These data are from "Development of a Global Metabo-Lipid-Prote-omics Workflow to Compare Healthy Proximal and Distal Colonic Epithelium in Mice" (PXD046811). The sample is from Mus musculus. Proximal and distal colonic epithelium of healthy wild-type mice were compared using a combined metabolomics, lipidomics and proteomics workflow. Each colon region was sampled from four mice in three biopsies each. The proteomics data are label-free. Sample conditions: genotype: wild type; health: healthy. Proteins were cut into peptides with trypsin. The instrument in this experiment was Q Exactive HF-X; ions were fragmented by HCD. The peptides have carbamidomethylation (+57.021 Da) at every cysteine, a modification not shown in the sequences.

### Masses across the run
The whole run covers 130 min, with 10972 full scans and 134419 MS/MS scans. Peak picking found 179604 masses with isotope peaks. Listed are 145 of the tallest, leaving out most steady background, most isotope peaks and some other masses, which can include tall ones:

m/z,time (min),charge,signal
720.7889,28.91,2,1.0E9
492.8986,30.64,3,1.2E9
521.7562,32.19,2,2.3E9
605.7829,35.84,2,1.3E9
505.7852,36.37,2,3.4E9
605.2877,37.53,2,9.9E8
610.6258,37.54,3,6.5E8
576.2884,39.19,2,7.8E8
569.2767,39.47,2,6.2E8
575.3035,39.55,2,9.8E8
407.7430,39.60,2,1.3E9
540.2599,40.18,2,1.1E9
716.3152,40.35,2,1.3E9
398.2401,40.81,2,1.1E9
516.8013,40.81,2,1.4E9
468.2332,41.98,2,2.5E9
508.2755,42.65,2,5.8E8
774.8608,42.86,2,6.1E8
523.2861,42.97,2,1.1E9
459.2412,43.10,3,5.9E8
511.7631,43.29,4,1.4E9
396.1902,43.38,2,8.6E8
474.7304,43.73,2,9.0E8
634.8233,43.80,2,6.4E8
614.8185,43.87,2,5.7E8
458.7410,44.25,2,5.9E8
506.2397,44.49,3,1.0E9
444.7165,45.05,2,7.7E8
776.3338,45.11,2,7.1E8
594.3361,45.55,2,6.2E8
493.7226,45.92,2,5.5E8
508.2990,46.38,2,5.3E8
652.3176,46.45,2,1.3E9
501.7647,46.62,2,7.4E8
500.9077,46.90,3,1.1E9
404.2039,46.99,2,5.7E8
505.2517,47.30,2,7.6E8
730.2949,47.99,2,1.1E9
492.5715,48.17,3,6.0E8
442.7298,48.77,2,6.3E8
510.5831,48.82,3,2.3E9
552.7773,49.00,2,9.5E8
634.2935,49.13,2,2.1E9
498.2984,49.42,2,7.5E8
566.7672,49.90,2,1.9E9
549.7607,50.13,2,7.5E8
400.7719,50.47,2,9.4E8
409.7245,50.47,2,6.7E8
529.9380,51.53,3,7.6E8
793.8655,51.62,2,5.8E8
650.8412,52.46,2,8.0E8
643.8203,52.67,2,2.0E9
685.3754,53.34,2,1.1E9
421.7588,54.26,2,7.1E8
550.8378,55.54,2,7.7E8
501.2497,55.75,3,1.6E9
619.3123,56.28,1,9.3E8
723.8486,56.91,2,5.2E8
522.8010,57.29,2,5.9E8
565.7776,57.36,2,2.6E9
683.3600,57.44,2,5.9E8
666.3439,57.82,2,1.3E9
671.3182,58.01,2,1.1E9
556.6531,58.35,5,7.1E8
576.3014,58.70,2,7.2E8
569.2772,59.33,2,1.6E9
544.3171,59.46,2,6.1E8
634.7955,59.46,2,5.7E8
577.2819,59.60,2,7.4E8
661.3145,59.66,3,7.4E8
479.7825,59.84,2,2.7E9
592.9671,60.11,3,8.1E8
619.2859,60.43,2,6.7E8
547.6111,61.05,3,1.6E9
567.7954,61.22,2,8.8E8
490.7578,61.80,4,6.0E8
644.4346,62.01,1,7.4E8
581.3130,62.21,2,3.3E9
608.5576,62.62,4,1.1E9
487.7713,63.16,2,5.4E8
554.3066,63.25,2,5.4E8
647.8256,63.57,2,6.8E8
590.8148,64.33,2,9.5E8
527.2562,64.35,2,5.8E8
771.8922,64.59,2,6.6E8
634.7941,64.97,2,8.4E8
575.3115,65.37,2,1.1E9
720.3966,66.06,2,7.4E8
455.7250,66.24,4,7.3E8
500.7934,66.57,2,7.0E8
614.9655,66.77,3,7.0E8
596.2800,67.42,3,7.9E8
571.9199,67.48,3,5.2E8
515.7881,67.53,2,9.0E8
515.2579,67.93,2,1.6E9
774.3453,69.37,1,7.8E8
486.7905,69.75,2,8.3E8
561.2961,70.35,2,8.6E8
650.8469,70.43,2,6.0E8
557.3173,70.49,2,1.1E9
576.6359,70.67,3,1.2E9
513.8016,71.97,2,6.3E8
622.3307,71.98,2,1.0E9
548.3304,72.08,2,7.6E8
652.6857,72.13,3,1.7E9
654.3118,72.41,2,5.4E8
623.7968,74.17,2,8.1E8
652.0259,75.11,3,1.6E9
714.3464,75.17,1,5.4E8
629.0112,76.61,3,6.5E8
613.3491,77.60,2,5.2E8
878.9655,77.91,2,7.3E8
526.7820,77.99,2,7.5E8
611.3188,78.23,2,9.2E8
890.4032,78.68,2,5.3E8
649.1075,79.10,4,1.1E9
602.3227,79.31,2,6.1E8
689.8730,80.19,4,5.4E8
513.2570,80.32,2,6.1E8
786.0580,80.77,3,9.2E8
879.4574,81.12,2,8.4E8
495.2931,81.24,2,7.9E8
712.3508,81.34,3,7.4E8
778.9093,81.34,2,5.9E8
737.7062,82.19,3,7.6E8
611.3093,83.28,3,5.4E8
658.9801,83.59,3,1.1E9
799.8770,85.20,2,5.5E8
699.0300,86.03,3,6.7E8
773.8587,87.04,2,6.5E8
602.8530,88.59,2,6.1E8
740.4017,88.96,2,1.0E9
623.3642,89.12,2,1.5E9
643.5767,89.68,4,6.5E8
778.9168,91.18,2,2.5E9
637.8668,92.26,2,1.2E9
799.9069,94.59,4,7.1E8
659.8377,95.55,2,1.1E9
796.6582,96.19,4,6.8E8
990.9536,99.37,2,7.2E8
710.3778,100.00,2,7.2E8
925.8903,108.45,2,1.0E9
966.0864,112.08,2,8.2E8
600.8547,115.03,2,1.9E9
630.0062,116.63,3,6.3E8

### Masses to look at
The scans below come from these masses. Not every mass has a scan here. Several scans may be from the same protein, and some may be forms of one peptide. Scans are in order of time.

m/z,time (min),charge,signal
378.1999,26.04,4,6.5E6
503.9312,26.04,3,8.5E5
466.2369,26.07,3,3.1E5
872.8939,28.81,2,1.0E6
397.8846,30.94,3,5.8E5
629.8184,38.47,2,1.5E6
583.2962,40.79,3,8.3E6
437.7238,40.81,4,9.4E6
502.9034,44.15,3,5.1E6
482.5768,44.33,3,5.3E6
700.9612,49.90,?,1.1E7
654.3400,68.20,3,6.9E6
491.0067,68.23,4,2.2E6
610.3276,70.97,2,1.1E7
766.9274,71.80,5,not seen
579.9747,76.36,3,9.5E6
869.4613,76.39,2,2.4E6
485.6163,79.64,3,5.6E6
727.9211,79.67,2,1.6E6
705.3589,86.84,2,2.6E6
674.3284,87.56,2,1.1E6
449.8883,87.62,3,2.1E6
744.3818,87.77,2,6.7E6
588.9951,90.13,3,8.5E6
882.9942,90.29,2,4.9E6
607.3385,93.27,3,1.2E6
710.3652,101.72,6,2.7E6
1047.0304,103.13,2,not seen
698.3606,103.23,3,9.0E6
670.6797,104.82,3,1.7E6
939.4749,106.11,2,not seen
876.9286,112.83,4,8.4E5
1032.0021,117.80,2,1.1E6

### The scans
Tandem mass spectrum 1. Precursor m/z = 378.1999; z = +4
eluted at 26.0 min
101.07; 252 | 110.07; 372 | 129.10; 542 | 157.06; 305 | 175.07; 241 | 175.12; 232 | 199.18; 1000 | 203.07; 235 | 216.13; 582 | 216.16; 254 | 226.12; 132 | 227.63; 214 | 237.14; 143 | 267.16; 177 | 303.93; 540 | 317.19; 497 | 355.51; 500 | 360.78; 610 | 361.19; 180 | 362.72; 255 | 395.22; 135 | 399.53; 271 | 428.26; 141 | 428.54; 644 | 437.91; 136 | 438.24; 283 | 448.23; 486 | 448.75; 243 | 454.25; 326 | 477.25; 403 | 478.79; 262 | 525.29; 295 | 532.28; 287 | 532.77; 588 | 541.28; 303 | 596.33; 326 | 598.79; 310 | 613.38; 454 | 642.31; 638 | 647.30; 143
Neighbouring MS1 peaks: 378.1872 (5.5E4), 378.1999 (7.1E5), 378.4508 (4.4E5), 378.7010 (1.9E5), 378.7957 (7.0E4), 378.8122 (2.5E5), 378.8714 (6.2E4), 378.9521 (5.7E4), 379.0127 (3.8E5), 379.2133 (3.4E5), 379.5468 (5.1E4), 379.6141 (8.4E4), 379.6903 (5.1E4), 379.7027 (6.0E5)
Putative peptide: LLSDQNDKAAHAAR (confidence 99%)
Source protein: Lamin-B2 (Lmnb2, P21619)
Peaks accounted for: 101.07 imm Q, 110.07 imm H, 175.07 int(SD-CO), 175.12 y1, 199.18 a2, 203.07 int(SD), 227.63 y4²⁺, 317.19 y3, 361.19 y10³⁺, 362.72 y7²⁺, 399.53 y11³⁺, 428.54 y12³⁺, 454.25 y4, 477.25 y9²⁺, 525.29 y5, 532.28 y10-H2O²⁺, 532.77 y10-NH3²⁺, 541.28 y10²⁺, 596.33 y6, 598.79 y11²⁺, 642.31 y12²⁺

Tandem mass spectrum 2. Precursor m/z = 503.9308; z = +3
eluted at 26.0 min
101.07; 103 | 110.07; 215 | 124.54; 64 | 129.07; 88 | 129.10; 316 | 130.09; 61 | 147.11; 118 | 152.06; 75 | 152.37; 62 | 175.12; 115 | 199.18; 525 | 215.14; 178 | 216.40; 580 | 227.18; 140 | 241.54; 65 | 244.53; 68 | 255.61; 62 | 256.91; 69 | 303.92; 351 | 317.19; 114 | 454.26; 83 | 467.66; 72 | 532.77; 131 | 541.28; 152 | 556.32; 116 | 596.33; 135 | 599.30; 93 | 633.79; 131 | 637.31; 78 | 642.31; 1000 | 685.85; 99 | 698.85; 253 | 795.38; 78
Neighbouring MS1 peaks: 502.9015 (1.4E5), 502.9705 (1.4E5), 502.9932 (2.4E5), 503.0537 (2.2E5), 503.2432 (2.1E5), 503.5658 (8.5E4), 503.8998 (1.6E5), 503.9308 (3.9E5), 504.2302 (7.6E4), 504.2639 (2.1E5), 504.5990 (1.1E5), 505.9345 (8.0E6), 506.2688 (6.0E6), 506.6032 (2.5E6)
Same neutral mass as scan 1, in a different charge state and at about the same time. Recurring here: that scan's y1, y3, y4, y6, y10²⁺ and y12²⁺.
Putative peptide: LLSDQNDKAAHAAR (confidence 99%)
Source protein: Lamin-B2 (Lmnb2, P21619)
Peaks accounted for: 101.07 imm Q, 110.07 imm H, 175.12 y1, 199.18 a2, 227.18 b2, 317.19 y3, 454.26 y4, 532.77 y10-NH3²⁺, 541.28 y10²⁺, 596.33 y6, 633.79 y12-NH3²⁺, 642.31 y12²⁺, 698.85 y13²⁺

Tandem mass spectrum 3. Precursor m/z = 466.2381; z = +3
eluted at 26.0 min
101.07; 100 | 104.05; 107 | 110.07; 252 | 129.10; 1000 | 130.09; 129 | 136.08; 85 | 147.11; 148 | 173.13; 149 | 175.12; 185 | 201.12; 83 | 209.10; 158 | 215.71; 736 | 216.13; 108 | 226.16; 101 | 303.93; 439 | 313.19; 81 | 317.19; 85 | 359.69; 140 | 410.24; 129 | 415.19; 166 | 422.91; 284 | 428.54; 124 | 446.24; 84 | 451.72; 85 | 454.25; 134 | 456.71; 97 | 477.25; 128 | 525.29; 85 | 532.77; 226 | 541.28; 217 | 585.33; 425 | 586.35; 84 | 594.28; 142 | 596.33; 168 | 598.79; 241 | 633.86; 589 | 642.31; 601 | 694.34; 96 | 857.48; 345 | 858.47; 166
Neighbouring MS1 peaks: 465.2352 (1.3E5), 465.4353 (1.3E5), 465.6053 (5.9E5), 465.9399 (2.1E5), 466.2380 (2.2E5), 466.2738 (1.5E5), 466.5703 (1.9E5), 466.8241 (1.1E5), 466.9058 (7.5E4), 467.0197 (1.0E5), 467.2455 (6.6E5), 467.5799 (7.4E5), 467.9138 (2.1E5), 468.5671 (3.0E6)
Compared with scan 1, this peptide measures about 113.08 Da lighter. The two peak together, so the shorter may have broken off the longer in the ion source. Recurring here: that scan's y4, y5, y6, y9²⁺, y10²⁺, y11²⁺, y12²⁺ and y12³⁺.
Putative peptide: LSDQNDKAAHAAR (confidence 99%)
Source protein: Lamin-B2 (Lmnb2, P21619)
Peaks accounted for: 101.07 imm Q, 110.07 imm H, 173.13 a2, 175.12 y1, 201.12 b2, 317.19 y3, 428.54 y12³⁺, 454.25 y4, 477.25 y9²⁺, 525.29 y5, 532.77 y10-NH3²⁺, 541.28 y10²⁺, 596.33 y6, 598.79 y11²⁺, 642.31 y12²⁺

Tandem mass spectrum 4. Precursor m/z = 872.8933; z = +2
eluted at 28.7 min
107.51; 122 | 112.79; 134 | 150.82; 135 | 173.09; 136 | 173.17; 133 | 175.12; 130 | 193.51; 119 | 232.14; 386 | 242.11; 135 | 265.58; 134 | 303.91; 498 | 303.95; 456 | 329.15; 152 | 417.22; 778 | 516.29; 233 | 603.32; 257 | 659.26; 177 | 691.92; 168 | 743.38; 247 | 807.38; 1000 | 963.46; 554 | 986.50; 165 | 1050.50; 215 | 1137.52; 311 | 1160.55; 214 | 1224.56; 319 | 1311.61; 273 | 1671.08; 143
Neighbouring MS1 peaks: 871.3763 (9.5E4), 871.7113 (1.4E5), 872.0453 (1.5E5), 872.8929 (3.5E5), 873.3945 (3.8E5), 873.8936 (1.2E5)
Putative peptide: ATSSSSSSSGVGM[+15.9949]SVGQGR (confidence 99%)
Source protein: Lamin-B2 (Lmnb2, P21619)
Peaks accounted for: 173.09 b2, 175.12 y1, 232.14 y2, 242.11 b3-H2O, 329.15 b4-H2O, 417.22 y4, 516.29 y5, 603.32 y6, 743.38 y8-CH4SO, 807.38 y8, 963.46 y10, 986.50 y11-CH4SO, 1050.50 y11, 1137.52 y12, 1224.56 y13, 1311.61 y14

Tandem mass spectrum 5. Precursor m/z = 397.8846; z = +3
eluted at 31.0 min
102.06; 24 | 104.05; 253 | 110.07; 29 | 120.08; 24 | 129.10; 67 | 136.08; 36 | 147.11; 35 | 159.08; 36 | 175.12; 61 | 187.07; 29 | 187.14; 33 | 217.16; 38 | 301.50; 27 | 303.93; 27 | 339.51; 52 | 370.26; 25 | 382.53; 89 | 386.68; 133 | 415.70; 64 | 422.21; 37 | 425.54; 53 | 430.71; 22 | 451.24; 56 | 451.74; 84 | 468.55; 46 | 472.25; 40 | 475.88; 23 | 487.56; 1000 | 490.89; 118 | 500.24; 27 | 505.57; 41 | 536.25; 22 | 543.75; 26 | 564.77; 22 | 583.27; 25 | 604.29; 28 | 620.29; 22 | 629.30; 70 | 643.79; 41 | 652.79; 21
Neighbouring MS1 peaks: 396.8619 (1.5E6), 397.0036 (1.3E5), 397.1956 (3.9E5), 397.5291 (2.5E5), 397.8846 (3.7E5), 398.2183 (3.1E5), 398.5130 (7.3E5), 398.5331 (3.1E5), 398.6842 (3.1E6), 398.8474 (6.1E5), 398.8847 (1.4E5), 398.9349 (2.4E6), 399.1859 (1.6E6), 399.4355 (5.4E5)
Putative peptide: IKQFAAQEEK (confidence 60%)
Source protein: STE20-like serine/threonine-protein kinase (Slk, O54988), if the peptide is right
Peaks accounted for: 102.06 imm E, 120.08 imm F, 129.10 y1-H2O, 147.11 y1, 604.29 y5

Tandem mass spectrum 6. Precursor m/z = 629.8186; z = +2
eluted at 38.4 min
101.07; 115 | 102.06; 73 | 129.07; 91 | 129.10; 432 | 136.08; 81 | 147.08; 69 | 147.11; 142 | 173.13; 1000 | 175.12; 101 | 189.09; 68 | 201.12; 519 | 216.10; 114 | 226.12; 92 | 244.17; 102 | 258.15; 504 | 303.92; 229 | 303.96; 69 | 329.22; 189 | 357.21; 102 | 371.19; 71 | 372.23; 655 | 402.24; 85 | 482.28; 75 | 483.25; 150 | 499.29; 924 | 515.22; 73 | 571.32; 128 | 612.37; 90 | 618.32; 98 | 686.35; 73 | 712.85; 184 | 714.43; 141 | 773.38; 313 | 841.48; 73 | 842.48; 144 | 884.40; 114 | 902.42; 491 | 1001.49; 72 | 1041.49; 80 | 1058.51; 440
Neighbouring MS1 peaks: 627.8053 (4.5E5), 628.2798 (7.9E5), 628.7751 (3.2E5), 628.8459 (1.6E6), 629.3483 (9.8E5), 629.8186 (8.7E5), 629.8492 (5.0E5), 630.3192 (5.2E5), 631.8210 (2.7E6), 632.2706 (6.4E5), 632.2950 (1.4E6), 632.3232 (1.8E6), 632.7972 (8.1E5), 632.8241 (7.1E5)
Putative peptide: SLGVESDAQPQK (confidence 99%)
Source protein: Stonin-1 (Ston1, Q8CDJ8)
Peaks accounted for: 101.07 imm Q, 102.06 imm E, 129.10 y1-H2O, 147.11 y1, 173.13 a2, 201.12 b2, 226.12 int(QP), 258.15 b3, 329.22 a4, 357.21 b4, 372.23 y3, 483.25 y4-NH3, 571.32 y5, 686.35 y6, 773.38 y7, 902.42 y8, 1001.49 y9, 1041.49 y10-NH3, 1058.51 y10

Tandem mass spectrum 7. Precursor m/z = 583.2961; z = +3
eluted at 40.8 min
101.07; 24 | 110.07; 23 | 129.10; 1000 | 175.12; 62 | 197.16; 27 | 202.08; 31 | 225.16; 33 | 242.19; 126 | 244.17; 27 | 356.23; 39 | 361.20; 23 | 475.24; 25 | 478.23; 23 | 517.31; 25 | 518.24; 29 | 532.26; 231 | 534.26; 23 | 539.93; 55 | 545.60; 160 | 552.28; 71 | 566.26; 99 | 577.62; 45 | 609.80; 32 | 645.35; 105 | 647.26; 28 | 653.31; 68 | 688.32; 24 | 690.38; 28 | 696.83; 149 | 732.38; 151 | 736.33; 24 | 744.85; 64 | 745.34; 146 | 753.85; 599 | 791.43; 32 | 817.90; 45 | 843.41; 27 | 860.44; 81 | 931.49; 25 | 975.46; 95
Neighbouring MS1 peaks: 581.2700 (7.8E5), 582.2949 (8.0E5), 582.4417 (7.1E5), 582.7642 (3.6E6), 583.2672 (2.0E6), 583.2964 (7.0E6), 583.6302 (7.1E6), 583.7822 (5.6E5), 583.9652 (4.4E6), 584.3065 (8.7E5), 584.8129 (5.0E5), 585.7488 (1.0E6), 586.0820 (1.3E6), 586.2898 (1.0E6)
Putative peptide: LKNSSDKDQSLGNWR (confidence 99%)
Source protein: Lamin-B2 (Lmnb2, P21619)
Peaks accounted for: 101.07 imm Q, 175.12 y1, 202.08 int(NS), 225.16 b2-NH3, 242.19 b2, 356.23 b3, 361.20 y2, 475.24 y3, 532.26 y4, 545.60 y14³⁺, 577.62 precursor-NH3³⁺, 609.80 y10²⁺, 645.35 y5, 653.31 y11²⁺, 688.32 y12-NH3²⁺, 696.83 y12²⁺, 732.38 y6, 744.85 y13-H2O²⁺, 745.34 y13-NH3²⁺, 753.85 y13²⁺, 817.90 y14²⁺, 843.41 y7-NH3, 860.44 y7, 975.46 y8

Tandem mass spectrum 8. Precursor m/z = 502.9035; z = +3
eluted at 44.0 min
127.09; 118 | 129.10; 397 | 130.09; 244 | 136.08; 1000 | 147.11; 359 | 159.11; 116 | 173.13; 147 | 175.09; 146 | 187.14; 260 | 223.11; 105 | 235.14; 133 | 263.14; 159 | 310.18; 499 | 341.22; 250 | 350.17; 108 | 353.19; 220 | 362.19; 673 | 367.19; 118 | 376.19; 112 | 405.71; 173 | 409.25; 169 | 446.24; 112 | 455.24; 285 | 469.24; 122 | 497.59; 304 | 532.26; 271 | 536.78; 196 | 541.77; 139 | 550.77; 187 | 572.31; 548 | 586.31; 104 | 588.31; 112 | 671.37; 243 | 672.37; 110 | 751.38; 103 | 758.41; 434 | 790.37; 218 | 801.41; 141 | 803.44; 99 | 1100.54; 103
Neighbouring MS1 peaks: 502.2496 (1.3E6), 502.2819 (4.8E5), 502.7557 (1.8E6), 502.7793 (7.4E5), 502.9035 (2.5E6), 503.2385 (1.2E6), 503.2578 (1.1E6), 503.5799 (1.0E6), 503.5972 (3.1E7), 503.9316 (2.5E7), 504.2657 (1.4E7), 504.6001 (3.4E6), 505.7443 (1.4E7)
Putative peptide: NSSDKDQSLGNWR (confidence 60%)
Source protein: Lamin-B2 (Lmnb2, P21619), if the peptide is right
Peaks accounted for: 532.26 y4

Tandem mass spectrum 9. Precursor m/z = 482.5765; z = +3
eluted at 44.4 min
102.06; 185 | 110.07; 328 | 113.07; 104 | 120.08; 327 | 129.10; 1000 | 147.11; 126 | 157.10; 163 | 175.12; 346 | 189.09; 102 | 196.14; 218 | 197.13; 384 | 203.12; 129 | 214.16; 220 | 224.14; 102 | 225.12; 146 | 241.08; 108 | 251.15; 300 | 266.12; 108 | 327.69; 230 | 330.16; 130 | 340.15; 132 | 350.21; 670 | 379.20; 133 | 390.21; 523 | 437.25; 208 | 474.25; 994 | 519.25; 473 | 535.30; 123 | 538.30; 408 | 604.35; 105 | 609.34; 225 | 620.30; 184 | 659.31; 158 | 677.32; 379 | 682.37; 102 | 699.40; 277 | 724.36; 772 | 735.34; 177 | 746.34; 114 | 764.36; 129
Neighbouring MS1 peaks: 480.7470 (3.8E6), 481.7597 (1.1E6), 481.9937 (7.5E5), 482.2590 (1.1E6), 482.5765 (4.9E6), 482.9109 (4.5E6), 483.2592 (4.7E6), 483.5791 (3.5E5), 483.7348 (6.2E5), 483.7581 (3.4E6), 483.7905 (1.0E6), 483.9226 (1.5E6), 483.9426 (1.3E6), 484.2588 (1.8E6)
Putative peptide: GVLHQFSGTETNR (confidence 99%)
Source protein: Adenylate kinase 4, mitochondrial (Ak4, Q9WUR9)
Peaks accounted for: 102.06 imm E, 110.07 imm H, 120.08 imm F, 129.10 a2, 157.10 b2, 175.12 y1, 251.15 int(LH), 266.12 int(HQ), 330.16 y6-H2O²⁺, 390.21 y3, 519.25 y4, 535.30 b5, 620.30 y5, 659.31 y6-H2O, 677.32 y6, 682.37 b6, 746.34 y7-H2O, 764.36 y7

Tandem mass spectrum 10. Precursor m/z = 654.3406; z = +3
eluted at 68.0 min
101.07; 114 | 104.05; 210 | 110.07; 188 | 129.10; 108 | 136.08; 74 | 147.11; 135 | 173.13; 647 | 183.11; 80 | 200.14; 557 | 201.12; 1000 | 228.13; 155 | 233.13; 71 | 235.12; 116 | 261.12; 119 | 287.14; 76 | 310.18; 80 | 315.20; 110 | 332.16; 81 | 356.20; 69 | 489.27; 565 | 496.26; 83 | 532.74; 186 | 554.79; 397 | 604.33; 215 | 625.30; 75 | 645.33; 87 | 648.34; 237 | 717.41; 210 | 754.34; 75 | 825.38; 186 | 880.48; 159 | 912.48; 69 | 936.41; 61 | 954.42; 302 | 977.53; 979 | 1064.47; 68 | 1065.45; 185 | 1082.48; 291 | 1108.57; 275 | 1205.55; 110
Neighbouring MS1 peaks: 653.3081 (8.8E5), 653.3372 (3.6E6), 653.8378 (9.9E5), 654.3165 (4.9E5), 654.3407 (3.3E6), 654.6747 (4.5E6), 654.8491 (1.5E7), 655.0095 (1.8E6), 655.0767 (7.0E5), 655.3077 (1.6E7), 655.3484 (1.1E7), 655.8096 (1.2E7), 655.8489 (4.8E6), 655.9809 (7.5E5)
Putative peptide: HPFIEWARPPQPSGVDK (confidence 60%)
Source protein: Sulfotransferase 1C2 (Sult1c2, Q9D939), if the peptide is right
Peaks accounted for: 101.07 imm Q, 110.07 imm H, 129.10 y1-H2O, 147.11 y1, 235.12 b2, 648.34 precursor-H2O³⁺, 912.48 y16²⁺
Likely also present: NLQEAEEWYK, charge 2, m/z 655.30; its peaks: 228.13 b2, 310.18 y2, 356.20 b3, 496.26 y3, 625.30 y4, 754.34 y5, 825.38 y6, 954.42 y7, 1082.48 y8

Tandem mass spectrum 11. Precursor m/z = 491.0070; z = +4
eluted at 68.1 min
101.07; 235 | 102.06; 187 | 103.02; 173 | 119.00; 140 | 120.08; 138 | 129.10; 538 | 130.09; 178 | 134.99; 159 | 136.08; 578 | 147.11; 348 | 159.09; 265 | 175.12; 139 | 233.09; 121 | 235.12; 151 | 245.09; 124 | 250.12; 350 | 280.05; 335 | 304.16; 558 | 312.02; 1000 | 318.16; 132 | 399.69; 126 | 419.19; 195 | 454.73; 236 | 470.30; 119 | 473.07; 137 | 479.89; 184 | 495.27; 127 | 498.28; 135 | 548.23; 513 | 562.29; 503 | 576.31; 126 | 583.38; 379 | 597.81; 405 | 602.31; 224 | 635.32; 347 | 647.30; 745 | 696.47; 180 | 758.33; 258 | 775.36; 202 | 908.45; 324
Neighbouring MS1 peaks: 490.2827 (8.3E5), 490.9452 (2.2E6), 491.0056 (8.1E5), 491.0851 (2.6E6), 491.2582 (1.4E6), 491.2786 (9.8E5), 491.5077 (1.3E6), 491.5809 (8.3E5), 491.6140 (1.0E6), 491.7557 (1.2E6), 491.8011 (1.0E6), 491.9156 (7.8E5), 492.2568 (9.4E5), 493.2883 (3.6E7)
Putative peptide: HPFIEWARPPQPSGVDK (confidence 90%)
Source protein: Sulfotransferase 1C2 (Sult1c2, Q9D939)
Peaks accounted for: 101.07 imm Q, 102.06 imm E, 120.08 imm F, 129.10 y1-H2O, 130.09 y1-NH3, 147.11 y1, 159.09 imm W, 235.12 b2, 495.27 b4, 576.31 y11²⁺, 602.31 y6
Likely also present: LKEVLLQVEDER, charge 3, m/z 490.94; its peaks: 175.12 y1, 304.16 y2, 419.19 y3, 470.30 b4, 548.23 y4, 583.38 b5, 647.30 y5, 696.47 b6, 775.36 y6

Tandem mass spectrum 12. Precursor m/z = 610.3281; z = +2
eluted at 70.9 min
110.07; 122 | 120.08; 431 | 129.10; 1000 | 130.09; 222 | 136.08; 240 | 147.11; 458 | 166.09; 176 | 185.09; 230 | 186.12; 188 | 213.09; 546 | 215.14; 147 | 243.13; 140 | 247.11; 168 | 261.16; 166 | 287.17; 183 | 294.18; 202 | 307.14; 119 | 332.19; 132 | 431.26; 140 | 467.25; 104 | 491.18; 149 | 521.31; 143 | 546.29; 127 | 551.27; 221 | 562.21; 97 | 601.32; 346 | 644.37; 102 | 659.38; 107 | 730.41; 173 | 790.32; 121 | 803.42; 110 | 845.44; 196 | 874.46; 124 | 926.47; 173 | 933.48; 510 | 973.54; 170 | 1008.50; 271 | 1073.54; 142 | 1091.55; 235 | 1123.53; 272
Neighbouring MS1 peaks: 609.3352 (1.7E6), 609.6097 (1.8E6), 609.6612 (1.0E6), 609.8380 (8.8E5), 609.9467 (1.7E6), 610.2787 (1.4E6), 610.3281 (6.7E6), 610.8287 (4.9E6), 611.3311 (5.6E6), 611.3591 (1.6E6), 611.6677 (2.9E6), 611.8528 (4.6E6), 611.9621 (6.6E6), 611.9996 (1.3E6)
Putative peptide: KGTPWEGGLFK (confidence 99%)
Source protein: SUMO-conjugating enzyme UBC9 (Ube2i, P63280)
Peaks accounted for: 120.08 imm F, 129.10 y1-H2O, 130.09 y1-NH3, 147.11 y1, 186.12 b2, 261.16 y5²⁺, 287.17 b3, 294.18 y2, 467.25 y8²⁺, 521.31 y5, 601.32 precursor-H2O²⁺, 926.47 b9, 933.48 y8, 1073.54 b10, 1091.55 y10

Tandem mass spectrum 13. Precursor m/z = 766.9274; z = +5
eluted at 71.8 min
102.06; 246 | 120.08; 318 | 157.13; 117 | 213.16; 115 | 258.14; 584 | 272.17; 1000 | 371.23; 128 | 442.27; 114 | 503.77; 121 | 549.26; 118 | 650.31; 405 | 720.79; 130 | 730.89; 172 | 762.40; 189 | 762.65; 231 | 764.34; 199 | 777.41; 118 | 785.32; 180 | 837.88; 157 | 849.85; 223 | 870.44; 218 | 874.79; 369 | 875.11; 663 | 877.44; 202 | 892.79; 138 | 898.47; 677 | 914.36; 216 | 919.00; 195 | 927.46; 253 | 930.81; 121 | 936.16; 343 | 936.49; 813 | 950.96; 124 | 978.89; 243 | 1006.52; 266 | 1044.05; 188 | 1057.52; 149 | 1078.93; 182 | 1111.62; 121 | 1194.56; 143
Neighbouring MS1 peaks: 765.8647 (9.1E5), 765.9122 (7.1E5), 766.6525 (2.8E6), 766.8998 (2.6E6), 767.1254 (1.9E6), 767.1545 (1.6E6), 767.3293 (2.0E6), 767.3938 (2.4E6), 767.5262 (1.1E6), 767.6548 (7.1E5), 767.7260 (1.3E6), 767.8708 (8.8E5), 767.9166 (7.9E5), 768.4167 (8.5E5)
Putative peptide: HSSVQGREN[+0.9840]GEEEEEEEAEFGEEDLFHQQGDPR (confidence 55%)
Source protein: Lamin-B2 (Lmnb2, P21619), if the peptide is right
Peaks accounted for: 102.06 imm E, 120.08 imm F, 272.17 y2, 764.34 y13²⁺, 785.32 b14²⁺, 837.88 y14²⁺, 849.85 b15²⁺, 914.36 b16²⁺, 978.89 b17²⁺, 1078.93 b19²⁺, 1194.56 y10-H2O

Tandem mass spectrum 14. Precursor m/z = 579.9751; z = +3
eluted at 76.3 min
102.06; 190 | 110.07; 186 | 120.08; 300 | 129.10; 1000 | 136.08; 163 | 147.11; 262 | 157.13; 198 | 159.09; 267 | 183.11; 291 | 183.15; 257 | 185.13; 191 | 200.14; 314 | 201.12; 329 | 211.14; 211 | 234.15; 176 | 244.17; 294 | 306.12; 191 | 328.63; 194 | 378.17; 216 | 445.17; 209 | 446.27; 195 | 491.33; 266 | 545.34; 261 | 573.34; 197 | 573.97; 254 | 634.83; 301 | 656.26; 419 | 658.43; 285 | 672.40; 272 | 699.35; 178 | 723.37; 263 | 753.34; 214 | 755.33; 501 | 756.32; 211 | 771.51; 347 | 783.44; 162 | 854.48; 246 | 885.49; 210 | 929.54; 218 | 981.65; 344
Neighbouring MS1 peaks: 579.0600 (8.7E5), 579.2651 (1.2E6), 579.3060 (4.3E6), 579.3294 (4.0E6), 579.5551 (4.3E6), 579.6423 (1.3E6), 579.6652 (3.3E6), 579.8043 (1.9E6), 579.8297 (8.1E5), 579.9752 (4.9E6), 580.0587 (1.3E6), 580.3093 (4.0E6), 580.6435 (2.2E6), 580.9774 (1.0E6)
Putative peptide: QVLEGEDIAYKFTPK (confidence 90%)
Source protein: Lamin-B2 (Lmnb2, P21619)
Peaks accounted for: 102.06 imm E, 120.08 imm F, 129.10 y1-H2O, 136.08 imm Y, 147.11 y1, 200.14 a2, 244.17 y2, 573.97 precursor-H2O³⁺, 634.83 y11²⁺, 699.35 y12²⁺, 753.34 b7-H2O, 783.44 y6, 854.48 y7

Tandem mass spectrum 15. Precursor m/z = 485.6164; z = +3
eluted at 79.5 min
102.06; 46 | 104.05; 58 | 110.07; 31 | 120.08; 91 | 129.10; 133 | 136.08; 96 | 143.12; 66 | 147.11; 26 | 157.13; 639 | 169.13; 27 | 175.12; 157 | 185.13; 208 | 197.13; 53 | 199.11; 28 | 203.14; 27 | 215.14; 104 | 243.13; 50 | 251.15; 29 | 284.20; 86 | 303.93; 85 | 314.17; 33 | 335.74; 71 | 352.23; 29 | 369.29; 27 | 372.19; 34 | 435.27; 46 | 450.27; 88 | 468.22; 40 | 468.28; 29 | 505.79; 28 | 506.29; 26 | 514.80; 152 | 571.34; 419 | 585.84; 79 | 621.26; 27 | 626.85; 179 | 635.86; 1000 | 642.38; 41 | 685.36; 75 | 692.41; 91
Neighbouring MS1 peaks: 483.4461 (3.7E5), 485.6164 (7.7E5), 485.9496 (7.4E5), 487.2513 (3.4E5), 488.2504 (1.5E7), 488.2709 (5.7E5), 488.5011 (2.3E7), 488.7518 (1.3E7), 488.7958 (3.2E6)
Putative peptide: ALELENDRLLLR (confidence 99%)
Source protein: Lamin-B2 (Lmnb2, P21619)
Peaks accounted for: 102.06 imm E, 157.13 a2, 175.12 y1, 185.13 b2, 215.14 int(LE-CO), 243.13 int(LE), 314.17 b3, 335.74 y5²⁺, 450.27 y7²⁺, 505.79 y8-H2O²⁺, 506.29 y8-NH3²⁺, 514.80 y8²⁺, 571.34 y9²⁺, 626.85 y10-H2O²⁺, 635.86 y10²⁺, 692.41 y11²⁺

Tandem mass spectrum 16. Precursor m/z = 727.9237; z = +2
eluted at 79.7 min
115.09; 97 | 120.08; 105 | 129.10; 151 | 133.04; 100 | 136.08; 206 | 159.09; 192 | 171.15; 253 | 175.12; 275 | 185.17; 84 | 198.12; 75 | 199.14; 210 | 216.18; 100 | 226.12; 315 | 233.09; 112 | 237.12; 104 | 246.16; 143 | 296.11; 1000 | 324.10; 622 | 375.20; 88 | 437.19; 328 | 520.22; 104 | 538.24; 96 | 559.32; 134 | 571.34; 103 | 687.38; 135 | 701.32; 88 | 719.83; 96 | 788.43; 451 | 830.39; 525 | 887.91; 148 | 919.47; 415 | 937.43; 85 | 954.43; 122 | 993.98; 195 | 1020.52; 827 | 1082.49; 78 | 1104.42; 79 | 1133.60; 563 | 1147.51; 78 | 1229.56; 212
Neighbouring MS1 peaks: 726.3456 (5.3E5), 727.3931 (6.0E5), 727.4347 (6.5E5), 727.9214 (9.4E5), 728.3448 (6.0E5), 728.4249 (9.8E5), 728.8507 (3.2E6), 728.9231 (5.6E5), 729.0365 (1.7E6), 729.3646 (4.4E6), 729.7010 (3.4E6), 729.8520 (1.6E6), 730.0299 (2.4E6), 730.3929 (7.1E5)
Putative peptide: ALELENDRLLLR (confidence 60%) / MRGQRSLLLGPAR (confidence 10%)
More than one peptide fits the precursor and some of the fragments.
Source protein: Lamin-B2 (Lmnb2, P21619), if the peptide is right
Peaks accounted for (top candidate): 175.12 y1, 571.34 y9²⁺
Likely also present: CYLTMTQALEAR, charge 2, m/z 728.85; its peaks: 246.16 y2, 324.10 b2, 375.20 y3, 437.19 b3, 559.32 y5, 687.38 y6, 788.43 y7, 919.47 y8, 1020.52 y9, 1133.60 y10

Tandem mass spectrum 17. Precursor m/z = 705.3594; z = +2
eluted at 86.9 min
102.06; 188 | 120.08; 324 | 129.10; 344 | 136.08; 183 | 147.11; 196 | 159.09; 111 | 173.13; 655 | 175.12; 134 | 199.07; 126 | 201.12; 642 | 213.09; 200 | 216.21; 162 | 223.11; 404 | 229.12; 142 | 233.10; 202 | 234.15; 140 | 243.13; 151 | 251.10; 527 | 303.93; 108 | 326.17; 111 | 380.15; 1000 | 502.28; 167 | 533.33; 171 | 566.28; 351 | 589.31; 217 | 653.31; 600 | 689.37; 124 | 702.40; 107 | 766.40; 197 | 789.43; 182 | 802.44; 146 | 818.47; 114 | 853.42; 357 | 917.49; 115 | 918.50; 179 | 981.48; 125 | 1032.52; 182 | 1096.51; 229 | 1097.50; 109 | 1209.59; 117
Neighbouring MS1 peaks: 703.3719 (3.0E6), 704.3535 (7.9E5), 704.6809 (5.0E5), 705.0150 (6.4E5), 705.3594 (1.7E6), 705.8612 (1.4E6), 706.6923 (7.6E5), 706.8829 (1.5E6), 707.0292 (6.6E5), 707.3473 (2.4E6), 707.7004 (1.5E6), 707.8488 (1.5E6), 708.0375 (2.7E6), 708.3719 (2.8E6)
Putative peptide: SILDQSISPFM[+15.9949]R (confidence 99%)
Source protein: Sulfotransferase 1C2 (Sult1c2, Q9D939)
Peaks accounted for: 120.08 imm F, 173.13 a2, 175.12 y1, 201.12 b2, 502.28 y4-CH4SO, 566.28 y4, 589.31 y5-CH4SO, 653.31 y5, 702.40 y6-CH4SO, 766.40 y6, 789.43 y7-CH4SO, 853.42 y7, 917.49 y8-CH4SO, 981.48 y8, 1096.51 y9, 1209.59 y10

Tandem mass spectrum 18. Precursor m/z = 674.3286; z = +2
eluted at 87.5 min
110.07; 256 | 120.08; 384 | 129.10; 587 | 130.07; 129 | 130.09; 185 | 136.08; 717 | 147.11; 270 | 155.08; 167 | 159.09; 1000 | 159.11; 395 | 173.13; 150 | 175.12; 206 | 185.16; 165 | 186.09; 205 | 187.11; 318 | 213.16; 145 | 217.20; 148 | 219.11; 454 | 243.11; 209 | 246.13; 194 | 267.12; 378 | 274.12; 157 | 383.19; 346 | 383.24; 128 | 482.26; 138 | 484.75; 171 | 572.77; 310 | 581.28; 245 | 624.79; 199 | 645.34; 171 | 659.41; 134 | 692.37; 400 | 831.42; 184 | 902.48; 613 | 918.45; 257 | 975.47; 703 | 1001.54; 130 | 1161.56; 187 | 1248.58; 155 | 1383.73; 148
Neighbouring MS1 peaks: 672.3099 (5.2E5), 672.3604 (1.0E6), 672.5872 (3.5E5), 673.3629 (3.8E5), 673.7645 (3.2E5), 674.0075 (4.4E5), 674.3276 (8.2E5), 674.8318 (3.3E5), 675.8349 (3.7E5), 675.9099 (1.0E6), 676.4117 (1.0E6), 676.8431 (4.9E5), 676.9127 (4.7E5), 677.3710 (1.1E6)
Putative peptide: VSWGSWFDHVK (confidence 99%)
Source protein: Sulfotransferase 1C2 (Sult1c2, Q9D939)
Peaks accounted for: 110.07 imm H, 120.08 imm F, 129.10 y1-H2O, 130.09 y1-NH3, 147.11 y1, 159.09 imm W, 159.11 a2, 187.11 b2, 246.13 int(SW-CO), 274.12 int(SW), 383.24 y3, 572.77 y9-NH3²⁺, 581.28 y9²⁺, 624.79 y10²⁺, 645.34 y5, 831.42 y6, 918.45 y7, 975.47 y8, 1161.56 y9, 1248.58 y10

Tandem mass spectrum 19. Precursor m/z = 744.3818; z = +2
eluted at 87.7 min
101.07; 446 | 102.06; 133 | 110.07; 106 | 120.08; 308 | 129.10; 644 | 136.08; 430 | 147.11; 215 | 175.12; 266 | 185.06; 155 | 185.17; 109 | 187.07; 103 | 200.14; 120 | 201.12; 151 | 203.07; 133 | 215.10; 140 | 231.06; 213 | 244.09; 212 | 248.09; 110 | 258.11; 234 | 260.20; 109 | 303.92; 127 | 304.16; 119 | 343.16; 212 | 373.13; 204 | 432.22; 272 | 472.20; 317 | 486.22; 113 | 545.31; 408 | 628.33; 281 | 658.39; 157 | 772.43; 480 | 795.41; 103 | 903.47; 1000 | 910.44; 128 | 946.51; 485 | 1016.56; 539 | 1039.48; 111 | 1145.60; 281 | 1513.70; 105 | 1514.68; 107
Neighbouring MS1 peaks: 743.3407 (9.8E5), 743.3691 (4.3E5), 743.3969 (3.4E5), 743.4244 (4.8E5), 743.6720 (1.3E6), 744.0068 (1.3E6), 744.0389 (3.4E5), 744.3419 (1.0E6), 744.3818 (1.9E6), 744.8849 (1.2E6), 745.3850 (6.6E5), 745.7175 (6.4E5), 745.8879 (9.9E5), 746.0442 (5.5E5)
Putative peptide: VDQEIMNIIQER (confidence 99%)
Source protein: NADH dehydrogenase [ubiquinone] 1 beta subcomplex subunit 10 (Ndufb10, Q9DCS9)
Peaks accounted for: 101.07 imm Q, 102.06 imm E, 175.12 y1, 215.10 b2, 244.09 int(DQ), 258.11 int(QE), 304.16 y2, 343.16 b3, 373.13 int(DQE), 432.22 y3, 472.20 b4, 486.22 int(DQEI), 545.31 y4, 658.39 y5, 772.43 y6, 903.47 y7, 1016.56 y8, 1145.60 y9

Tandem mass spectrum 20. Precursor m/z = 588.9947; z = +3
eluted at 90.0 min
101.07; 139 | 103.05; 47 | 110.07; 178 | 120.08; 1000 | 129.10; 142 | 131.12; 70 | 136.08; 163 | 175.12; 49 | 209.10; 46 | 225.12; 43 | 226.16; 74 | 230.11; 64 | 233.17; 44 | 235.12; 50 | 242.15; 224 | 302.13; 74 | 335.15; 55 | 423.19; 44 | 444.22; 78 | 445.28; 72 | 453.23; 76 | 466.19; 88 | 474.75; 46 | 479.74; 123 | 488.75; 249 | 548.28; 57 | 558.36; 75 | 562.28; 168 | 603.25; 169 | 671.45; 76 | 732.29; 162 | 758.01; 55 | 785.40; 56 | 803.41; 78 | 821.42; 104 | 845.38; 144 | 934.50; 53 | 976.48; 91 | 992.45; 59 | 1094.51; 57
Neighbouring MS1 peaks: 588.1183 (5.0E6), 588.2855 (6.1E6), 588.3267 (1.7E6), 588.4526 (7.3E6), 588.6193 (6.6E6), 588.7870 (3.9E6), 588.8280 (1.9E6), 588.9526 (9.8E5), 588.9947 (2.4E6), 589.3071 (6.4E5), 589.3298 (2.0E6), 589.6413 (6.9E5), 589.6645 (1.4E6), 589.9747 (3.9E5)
Putative peptide: MRVESLSYQLLGLQK (confidence 90%)
Source protein: Lamin-B2 (Lmnb2, P21619)
Peaks accounted for: 101.07 imm Q, 129.10 y1-H2O, 136.08 imm Y, 445.28 y4, 558.36 y5, 671.45 y6, 785.40 b7-H2O, 803.41 b7

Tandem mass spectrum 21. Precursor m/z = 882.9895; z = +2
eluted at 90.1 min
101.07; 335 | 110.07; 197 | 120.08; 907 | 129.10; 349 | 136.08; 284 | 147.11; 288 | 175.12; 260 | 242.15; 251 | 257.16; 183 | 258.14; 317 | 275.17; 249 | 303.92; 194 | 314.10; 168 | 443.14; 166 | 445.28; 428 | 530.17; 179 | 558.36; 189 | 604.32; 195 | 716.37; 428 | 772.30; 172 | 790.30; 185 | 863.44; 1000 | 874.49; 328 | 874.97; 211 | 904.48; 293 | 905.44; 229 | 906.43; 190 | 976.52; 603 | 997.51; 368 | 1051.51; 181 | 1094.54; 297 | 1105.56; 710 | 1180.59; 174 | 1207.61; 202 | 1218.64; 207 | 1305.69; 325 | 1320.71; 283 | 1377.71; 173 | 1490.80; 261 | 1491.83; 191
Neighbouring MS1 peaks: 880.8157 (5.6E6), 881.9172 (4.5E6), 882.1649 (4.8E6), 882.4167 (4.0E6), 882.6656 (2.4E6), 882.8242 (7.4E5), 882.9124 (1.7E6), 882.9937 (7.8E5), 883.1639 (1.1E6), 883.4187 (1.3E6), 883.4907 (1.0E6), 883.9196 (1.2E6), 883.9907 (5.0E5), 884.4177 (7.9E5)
Putative peptide: MRVESLSYQLLGLQK (confidence 99%)
Source protein: Lamin-B2 (Lmnb2, P21619)
Peaks accounted for: 101.07 imm Q, 129.10 y1-H2O, 136.08 imm Y, 147.11 y1, 257.16 y2-H2O, 258.14 y2-NH3, 275.17 y2, 445.28 y4, 558.36 y5, 604.32 b10²⁺, 716.37 b6, 874.49 precursor-NH3²⁺, 1094.54 b9, 1207.61 b10, 1320.71 b11, 1377.71 b12, 1490.80 b13
Likely also present: DDTESLEIFQNEVAR, charge 2, m/z 883.42; its peaks: 175.12 y1, 863.44 y7, 976.52 y8, 1105.56 y9, 1305.69 y11

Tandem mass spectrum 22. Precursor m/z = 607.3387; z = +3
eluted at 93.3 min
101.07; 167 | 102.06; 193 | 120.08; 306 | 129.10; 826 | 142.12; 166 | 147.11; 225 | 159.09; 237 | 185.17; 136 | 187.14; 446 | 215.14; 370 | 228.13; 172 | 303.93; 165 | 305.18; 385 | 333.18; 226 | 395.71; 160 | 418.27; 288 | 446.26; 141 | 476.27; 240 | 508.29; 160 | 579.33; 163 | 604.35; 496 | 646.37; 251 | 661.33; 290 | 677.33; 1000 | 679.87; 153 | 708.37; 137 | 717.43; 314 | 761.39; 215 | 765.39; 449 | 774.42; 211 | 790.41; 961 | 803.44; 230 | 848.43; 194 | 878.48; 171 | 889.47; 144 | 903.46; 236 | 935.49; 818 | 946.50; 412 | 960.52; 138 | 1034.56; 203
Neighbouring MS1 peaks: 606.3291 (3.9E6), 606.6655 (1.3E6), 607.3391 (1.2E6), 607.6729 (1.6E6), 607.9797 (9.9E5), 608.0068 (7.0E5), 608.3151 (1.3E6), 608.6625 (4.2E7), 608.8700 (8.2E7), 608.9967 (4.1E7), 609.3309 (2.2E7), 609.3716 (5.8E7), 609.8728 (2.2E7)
Putative peptide: LTFKLEQDQLWIGTK (confidence 99%)
Source protein: Ubiquitin domain-containing protein UBFD1 (Ubfd1, Q78JW9)
Peaks accounted for: 101.07 imm Q, 102.06 imm E, 120.08 imm F, 129.10 y1-H2O, 147.11 y1, 159.09 imm W, 187.14 a2, 215.14 b2, 305.18 y3, 418.27 y4, 604.35 y5, 717.43 y6, 803.44 y13²⁺, 960.52 y8

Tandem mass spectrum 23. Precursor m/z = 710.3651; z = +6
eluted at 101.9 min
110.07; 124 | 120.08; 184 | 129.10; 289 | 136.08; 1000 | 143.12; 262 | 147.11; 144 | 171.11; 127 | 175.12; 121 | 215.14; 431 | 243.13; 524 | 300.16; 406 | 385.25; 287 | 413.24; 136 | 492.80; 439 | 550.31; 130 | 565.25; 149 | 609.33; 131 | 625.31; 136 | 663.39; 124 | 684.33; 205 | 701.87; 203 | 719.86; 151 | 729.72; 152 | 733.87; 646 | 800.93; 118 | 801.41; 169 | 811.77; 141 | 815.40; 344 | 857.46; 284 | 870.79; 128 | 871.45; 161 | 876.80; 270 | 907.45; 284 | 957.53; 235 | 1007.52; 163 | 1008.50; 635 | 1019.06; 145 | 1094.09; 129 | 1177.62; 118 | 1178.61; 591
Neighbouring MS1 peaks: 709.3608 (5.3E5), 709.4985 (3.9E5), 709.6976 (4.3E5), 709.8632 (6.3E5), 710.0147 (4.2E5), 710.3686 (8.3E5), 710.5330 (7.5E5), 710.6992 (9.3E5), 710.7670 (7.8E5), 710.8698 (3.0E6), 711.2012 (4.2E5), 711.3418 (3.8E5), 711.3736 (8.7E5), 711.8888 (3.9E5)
Putative peptide: CKFEPPLFHPNVYPSGTVCLSILEEDKDWRPAITIK (confidence 90%)
Source protein: SUMO-conjugating enzyme UBC9 (Ube2i, P63280)
Peaks accounted for: 110.07 imm H, 120.08 imm F, 129.10 y1-H2O, 136.08 imm Y, 147.11 y1, 215.14 int(IT), 492.80 y8²⁺, 565.25 b4, 684.33 b11²⁺, 729.72 y18³⁺, 733.87 b12²⁺, 800.93 y13²⁺, 815.40 b13²⁺, 857.46 y14²⁺, 876.80 y23³⁺, 907.45 b15²⁺, 957.53 y16²⁺, 1094.09 y18²⁺
Likely also present: LEGLTDEINFLR, charge 2, m/z 710.38; its peaks: 175.12 y1, 243.13 b2, 300.16 b3, 413.24 b4, 871.45 b8, 1007.52 y8, 1177.62 y10

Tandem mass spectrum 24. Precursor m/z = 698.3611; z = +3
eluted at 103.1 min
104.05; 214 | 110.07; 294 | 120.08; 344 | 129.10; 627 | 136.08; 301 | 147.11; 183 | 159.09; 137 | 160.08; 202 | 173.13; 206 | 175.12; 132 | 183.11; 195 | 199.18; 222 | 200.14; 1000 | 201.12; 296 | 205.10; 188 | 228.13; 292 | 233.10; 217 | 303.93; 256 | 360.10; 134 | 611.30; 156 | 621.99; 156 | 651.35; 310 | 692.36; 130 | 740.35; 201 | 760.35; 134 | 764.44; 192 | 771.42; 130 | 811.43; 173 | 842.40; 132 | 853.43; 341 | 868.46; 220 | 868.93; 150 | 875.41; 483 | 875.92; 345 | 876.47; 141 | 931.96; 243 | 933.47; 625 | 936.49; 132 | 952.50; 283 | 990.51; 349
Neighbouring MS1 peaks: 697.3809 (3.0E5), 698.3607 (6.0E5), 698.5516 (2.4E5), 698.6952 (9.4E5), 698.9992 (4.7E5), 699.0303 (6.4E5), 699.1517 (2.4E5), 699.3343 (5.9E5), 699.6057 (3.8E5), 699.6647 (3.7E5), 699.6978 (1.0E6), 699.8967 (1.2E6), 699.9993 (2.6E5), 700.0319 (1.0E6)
Putative peptide: NLDEDVVDKIVLETSFEK (confidence 90%)
Source protein: Sulfotransferase 1C2 (Sult1c2, Q9D939)
Peaks accounted for: 120.08 imm F, 129.10 y1-H2O, 147.11 y1, 200.14 a2, 228.13 b2, 360.10 int(DED), 611.30 y5, 692.36 precursor-H2O³⁺, 740.35 y6, 811.43 y14²⁺, 853.43 y7, 933.47 y16²⁺, 952.50 y8

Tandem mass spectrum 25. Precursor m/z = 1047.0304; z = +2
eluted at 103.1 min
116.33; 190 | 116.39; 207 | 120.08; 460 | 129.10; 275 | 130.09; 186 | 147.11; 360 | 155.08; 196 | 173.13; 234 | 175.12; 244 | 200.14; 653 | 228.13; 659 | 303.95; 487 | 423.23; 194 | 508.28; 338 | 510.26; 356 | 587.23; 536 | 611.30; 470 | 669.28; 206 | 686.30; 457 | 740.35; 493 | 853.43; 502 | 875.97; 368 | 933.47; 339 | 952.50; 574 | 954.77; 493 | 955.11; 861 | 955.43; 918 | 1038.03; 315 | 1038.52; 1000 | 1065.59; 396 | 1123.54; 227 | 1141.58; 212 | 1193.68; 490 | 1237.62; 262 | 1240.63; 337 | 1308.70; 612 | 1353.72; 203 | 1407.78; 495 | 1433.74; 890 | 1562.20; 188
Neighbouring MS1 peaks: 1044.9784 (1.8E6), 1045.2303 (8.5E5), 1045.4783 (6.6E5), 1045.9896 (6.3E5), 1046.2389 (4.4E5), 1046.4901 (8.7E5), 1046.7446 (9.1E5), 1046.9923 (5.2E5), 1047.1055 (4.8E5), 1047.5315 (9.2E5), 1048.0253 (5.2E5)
The same neutral mass as scan 24, in a different charge state and at about the same time. Recurring here: that scan's b2, y1, y5, y6, y7, y8 and y16²⁺.
Putative peptide: NLDEDVVDKIVLETSFEK (confidence 90%)
Source protein: Sulfotransferase 1C2 (Sult1c2, Q9D939)
Peaks accounted for: 120.08 imm F, 129.10 y1-H2O, 130.09 y1-NH3, 147.11 y1, 200.14 a2, 228.13 b2, 423.23 y3, 510.26 y4, 587.23 b5, 611.30 y5, 669.28 b6-NH3, 686.30 b6, 740.35 y6, 853.43 y7, 875.97 y15²⁺, 933.47 y16²⁺, 952.50 y8, 1038.03 precursor-H2O²⁺, 1038.52 precursor-NH3²⁺, 1065.59 y9, 1123.54 b10-H2O, 1141.58 b10, 1193.68 y10, 1240.63 b11, 1308.70 y11, 1353.72 b12, 1407.78 y12

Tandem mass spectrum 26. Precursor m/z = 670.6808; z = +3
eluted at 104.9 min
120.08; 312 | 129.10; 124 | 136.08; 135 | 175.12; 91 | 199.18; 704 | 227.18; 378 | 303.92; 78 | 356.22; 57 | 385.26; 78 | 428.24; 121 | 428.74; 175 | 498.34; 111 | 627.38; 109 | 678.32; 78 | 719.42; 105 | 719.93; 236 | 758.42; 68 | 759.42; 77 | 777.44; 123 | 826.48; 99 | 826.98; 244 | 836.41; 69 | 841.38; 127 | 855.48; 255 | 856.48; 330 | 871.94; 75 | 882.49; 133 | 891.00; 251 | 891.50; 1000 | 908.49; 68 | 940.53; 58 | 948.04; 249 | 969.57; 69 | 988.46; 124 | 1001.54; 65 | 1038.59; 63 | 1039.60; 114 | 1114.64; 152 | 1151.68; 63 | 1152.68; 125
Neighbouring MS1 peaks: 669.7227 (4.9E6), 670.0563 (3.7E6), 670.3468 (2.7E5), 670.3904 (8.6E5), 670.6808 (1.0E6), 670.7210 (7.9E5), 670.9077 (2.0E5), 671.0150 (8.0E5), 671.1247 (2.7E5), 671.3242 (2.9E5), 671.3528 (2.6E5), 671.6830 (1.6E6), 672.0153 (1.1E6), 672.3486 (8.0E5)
Putative peptide: DKYQILFLFYEDMKR at M+1 (confidence 90%)
Source protein: Sulfotransferase 1C2 (Sult1c2, Q9D939)
Peaks accounted for: 120.08 imm F, 136.08 imm Y, 175.12 y1, 678.32 y5, 841.38 y6, 908.49 b7, 988.46 y7

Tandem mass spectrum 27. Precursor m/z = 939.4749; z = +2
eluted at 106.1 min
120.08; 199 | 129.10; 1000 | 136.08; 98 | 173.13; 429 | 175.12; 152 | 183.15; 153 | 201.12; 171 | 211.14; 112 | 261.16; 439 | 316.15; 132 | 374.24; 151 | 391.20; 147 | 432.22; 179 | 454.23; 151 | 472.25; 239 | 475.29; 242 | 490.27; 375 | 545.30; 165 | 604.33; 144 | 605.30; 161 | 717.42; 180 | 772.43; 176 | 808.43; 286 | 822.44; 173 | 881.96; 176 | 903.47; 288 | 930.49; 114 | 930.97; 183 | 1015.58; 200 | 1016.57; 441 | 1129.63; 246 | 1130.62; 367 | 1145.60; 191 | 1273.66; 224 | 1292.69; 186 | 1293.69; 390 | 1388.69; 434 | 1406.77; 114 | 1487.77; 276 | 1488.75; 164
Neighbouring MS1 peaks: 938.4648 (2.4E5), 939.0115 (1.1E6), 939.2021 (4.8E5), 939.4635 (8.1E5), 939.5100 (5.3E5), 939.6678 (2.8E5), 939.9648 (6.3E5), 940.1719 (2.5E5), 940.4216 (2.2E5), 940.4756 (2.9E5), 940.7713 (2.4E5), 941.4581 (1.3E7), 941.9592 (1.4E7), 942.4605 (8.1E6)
Compared with scan 19, this peptide measures about 390.19 Da heavier. Recurring here: that scan's y1, y3, y4, y6, y7 and y9.
Putative peptide: DFKVDQEIMNIIQER (confidence 99%)
Source protein: NADH dehydrogenase [ubiquinone] 1 beta subcomplex subunit 10 (Ndufb10, Q9DCS9)
Peaks accounted for: 120.08 imm F, 175.12 y1, 391.20 b3, 432.22 y3, 490.27 b4, 545.30 y4, 772.43 y6, 808.43 y13²⁺, 881.96 y14²⁺, 903.47 y7, 930.97 precursor-NH3²⁺, 1145.60 y9, 1273.66 y10, 1388.69 y11, 1487.77 y12
Likely also present: VGLSDLYNGQILETIGGK, charge 2, m/z 939.01; its peaks: 261.16 y3, 374.24 y4, 475.29 y5, 604.33 y6, 717.42 y7, 1015.58 y10, 1129.63 y11, 1292.69 y12

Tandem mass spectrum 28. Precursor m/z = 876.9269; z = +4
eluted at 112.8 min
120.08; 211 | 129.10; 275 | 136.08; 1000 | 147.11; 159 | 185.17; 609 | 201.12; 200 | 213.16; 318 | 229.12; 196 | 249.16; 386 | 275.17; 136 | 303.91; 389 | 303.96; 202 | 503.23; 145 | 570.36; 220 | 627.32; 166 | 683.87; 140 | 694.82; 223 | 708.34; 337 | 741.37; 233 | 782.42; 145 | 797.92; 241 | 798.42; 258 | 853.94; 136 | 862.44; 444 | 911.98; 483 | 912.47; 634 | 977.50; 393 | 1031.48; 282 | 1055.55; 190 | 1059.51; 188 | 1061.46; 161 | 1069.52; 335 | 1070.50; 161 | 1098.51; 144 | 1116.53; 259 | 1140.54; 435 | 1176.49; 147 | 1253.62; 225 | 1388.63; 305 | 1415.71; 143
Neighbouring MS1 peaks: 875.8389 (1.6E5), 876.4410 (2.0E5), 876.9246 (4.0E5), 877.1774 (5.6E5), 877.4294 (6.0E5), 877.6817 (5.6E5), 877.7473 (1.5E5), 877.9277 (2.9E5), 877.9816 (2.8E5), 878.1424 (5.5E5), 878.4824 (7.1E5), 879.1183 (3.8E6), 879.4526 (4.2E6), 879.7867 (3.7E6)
Putative peptide: VIDTKSEEELEDYMVEIDILASCDHPNIVK (confidence 99%)
Source protein: STE20-like serine/threonine-protein kinase (Slk, O54988)
Peaks accounted for: 129.10 y1-H2O, 136.08 imm Y, 147.11 y1, 185.17 a2, 201.12 int(ID-CO), 213.16 b2, 229.12 int(ID), 570.36 y5, 627.32 y11²⁺, 683.87 y12²⁺, 694.82 b12²⁺, 741.37 y13²⁺, 797.92 y14²⁺, 798.42 y14²⁺ M+1, 853.94 y15-NH3²⁺, 862.44 y15²⁺, 911.98 y16²⁺, 912.47 y16²⁺ M+1, 977.50 y17²⁺, 1031.48 b9, 1061.46 b18-NH3²⁺, 1069.52 y9, 1116.53 y19²⁺, 1140.54 y10, 1253.62 y11, 1388.63 b12

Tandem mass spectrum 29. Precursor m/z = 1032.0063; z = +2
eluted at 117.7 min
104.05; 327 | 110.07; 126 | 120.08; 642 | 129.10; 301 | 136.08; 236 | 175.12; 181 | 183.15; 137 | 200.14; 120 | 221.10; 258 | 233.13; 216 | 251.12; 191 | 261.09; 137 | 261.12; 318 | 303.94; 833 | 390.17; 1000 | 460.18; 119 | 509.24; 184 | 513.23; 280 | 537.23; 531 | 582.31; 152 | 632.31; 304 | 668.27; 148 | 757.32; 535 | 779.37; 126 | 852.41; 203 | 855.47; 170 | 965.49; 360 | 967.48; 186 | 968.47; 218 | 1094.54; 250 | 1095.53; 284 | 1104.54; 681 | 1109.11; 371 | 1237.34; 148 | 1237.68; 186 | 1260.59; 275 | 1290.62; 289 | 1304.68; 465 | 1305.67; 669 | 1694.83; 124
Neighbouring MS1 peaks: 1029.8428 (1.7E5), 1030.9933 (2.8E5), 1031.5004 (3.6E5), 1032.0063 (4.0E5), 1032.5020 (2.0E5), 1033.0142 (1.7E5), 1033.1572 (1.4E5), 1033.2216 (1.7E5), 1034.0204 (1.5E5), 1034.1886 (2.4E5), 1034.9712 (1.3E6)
Putative peptide: VTTPSTWWPDLFPDICK (confidence 90%)
Source protein: 4632419I22Rik protein (Brip1os, Q6NXM5)
Peaks accounted for: 120.08 imm F, 129.10 y1-H2O, 632.31 y5, 779.37 y6, 1104.54 y9, 1290.62 y10

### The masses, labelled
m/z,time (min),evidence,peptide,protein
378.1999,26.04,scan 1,LLSDQNDKAAHAAR,Lmnb2
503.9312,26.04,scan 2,LLSDQNDKAAHAAR,Lmnb2
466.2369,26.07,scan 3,LSDQNDKAAHAAR,Lmnb2
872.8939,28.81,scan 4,ATSSSSSSSGVGM[+15.9949]SVGQGR,Lmnb2
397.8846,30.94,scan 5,IKQFAAQEEK (uncertain),"Slk, if the peptide is right"
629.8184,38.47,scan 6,SLGVESDAQPQK,Ston1
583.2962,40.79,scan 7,LKNSSDKDQSLGNWR,Lmnb2
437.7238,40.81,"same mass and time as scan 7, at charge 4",LKNSSDKDQSLGNWR,Lmnb2
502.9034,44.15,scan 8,NSSDKDQSLGNWR (uncertain),"Lmnb2, if the peptide is right"
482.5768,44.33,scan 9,GVLHQFSGTETNR,Ak4
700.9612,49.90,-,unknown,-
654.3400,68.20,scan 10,HPFIEWARPPQPSGVDK (uncertain),"Sult1c2, if the peptide is right"
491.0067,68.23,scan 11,HPFIEWARPPQPSGVDK,Sult1c2
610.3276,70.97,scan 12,KGTPWEGGLFK,Ube2i
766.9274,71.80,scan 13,HSSVQGREN[+0.9840]GEEEEEEEAEFGEEDLFHQQGDPR (uncertain),"Lmnb2, if the peptide is right"
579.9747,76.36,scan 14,QVLEGEDIAYKFTPK,Lmnb2
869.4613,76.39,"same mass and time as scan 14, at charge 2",QVLEGEDIAYKFTPK,Lmnb2
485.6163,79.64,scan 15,ALELENDRLLLR,Lmnb2
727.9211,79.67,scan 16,ALELENDRLLLR (uncertain),"Lmnb2, if the peptide is right"
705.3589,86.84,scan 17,SILDQSISPFM[+15.9949]R,Sult1c2
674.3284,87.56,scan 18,VSWGSWFDHVK,Sult1c2
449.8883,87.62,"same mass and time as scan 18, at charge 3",VSWGSWFDHVK,Sult1c2
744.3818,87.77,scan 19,VDQEIMNIIQER,Ndufb10
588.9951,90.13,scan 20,MRVESLSYQLLGLQK,Lmnb2
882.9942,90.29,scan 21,MRVESLSYQLLGLQK,Lmnb2
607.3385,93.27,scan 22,LTFKLEQDQLWIGTK,Ubfd1
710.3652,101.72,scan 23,CKFEPPLFHPNVYPSGTVCLSILEEDKDWRPAITIK,Ube2i
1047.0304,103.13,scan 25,NLDEDVVDKIVLETSFEK,Sult1c2
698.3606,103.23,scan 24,NLDEDVVDKIVLETSFEK,Sult1c2
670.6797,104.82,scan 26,DKYQILFLFYEDMKR at M+1,Sult1c2
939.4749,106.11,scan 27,DFKVDQEIMNIIQER,Ndufb10
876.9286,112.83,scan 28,VIDTKSEEELEDYMVEIDILASCDHPNIVK,Slk
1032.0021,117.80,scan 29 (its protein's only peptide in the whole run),VTTPSTWWPDLFPDICK,Brip1os (rests on one peptide)

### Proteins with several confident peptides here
- Scans 1, 2, 3, 4, 7, 14, 15, 20 and 21: 7 peptides of Lamin-B2 (Lmnb2, P21619). These scans cover residues 44-55, 269-282, 290-304, 395-413, 464-478 and 482-496 of its 596 residues. Scans 8, 13 and 16 may belong here too.
- Scans 11, 17, 18, 24, 25 and 26: 5 peptides of Sulfotransferase 1C2 (Sult1c2, Q9D939). These scans cover residues 80-96, 168-178, 185-199, 215-232 and 247-258 of its 296 residues. Scan 10 may belong here too.
- Scans 12 and 23: 2 peptides of SUMO-conjugating enzyme UBC9 (Ube2i, P63280). These scans cover residues 49-59 and 75-110 of its 158 residues.
- Scans 19 and 27: 2 peptides of NADH dehydrogenase [ubiquinone] 1 beta subcomplex subunit 10 (Ndufb10, Q9DCS9). These scans cover residues 95-109 of its 176 residues.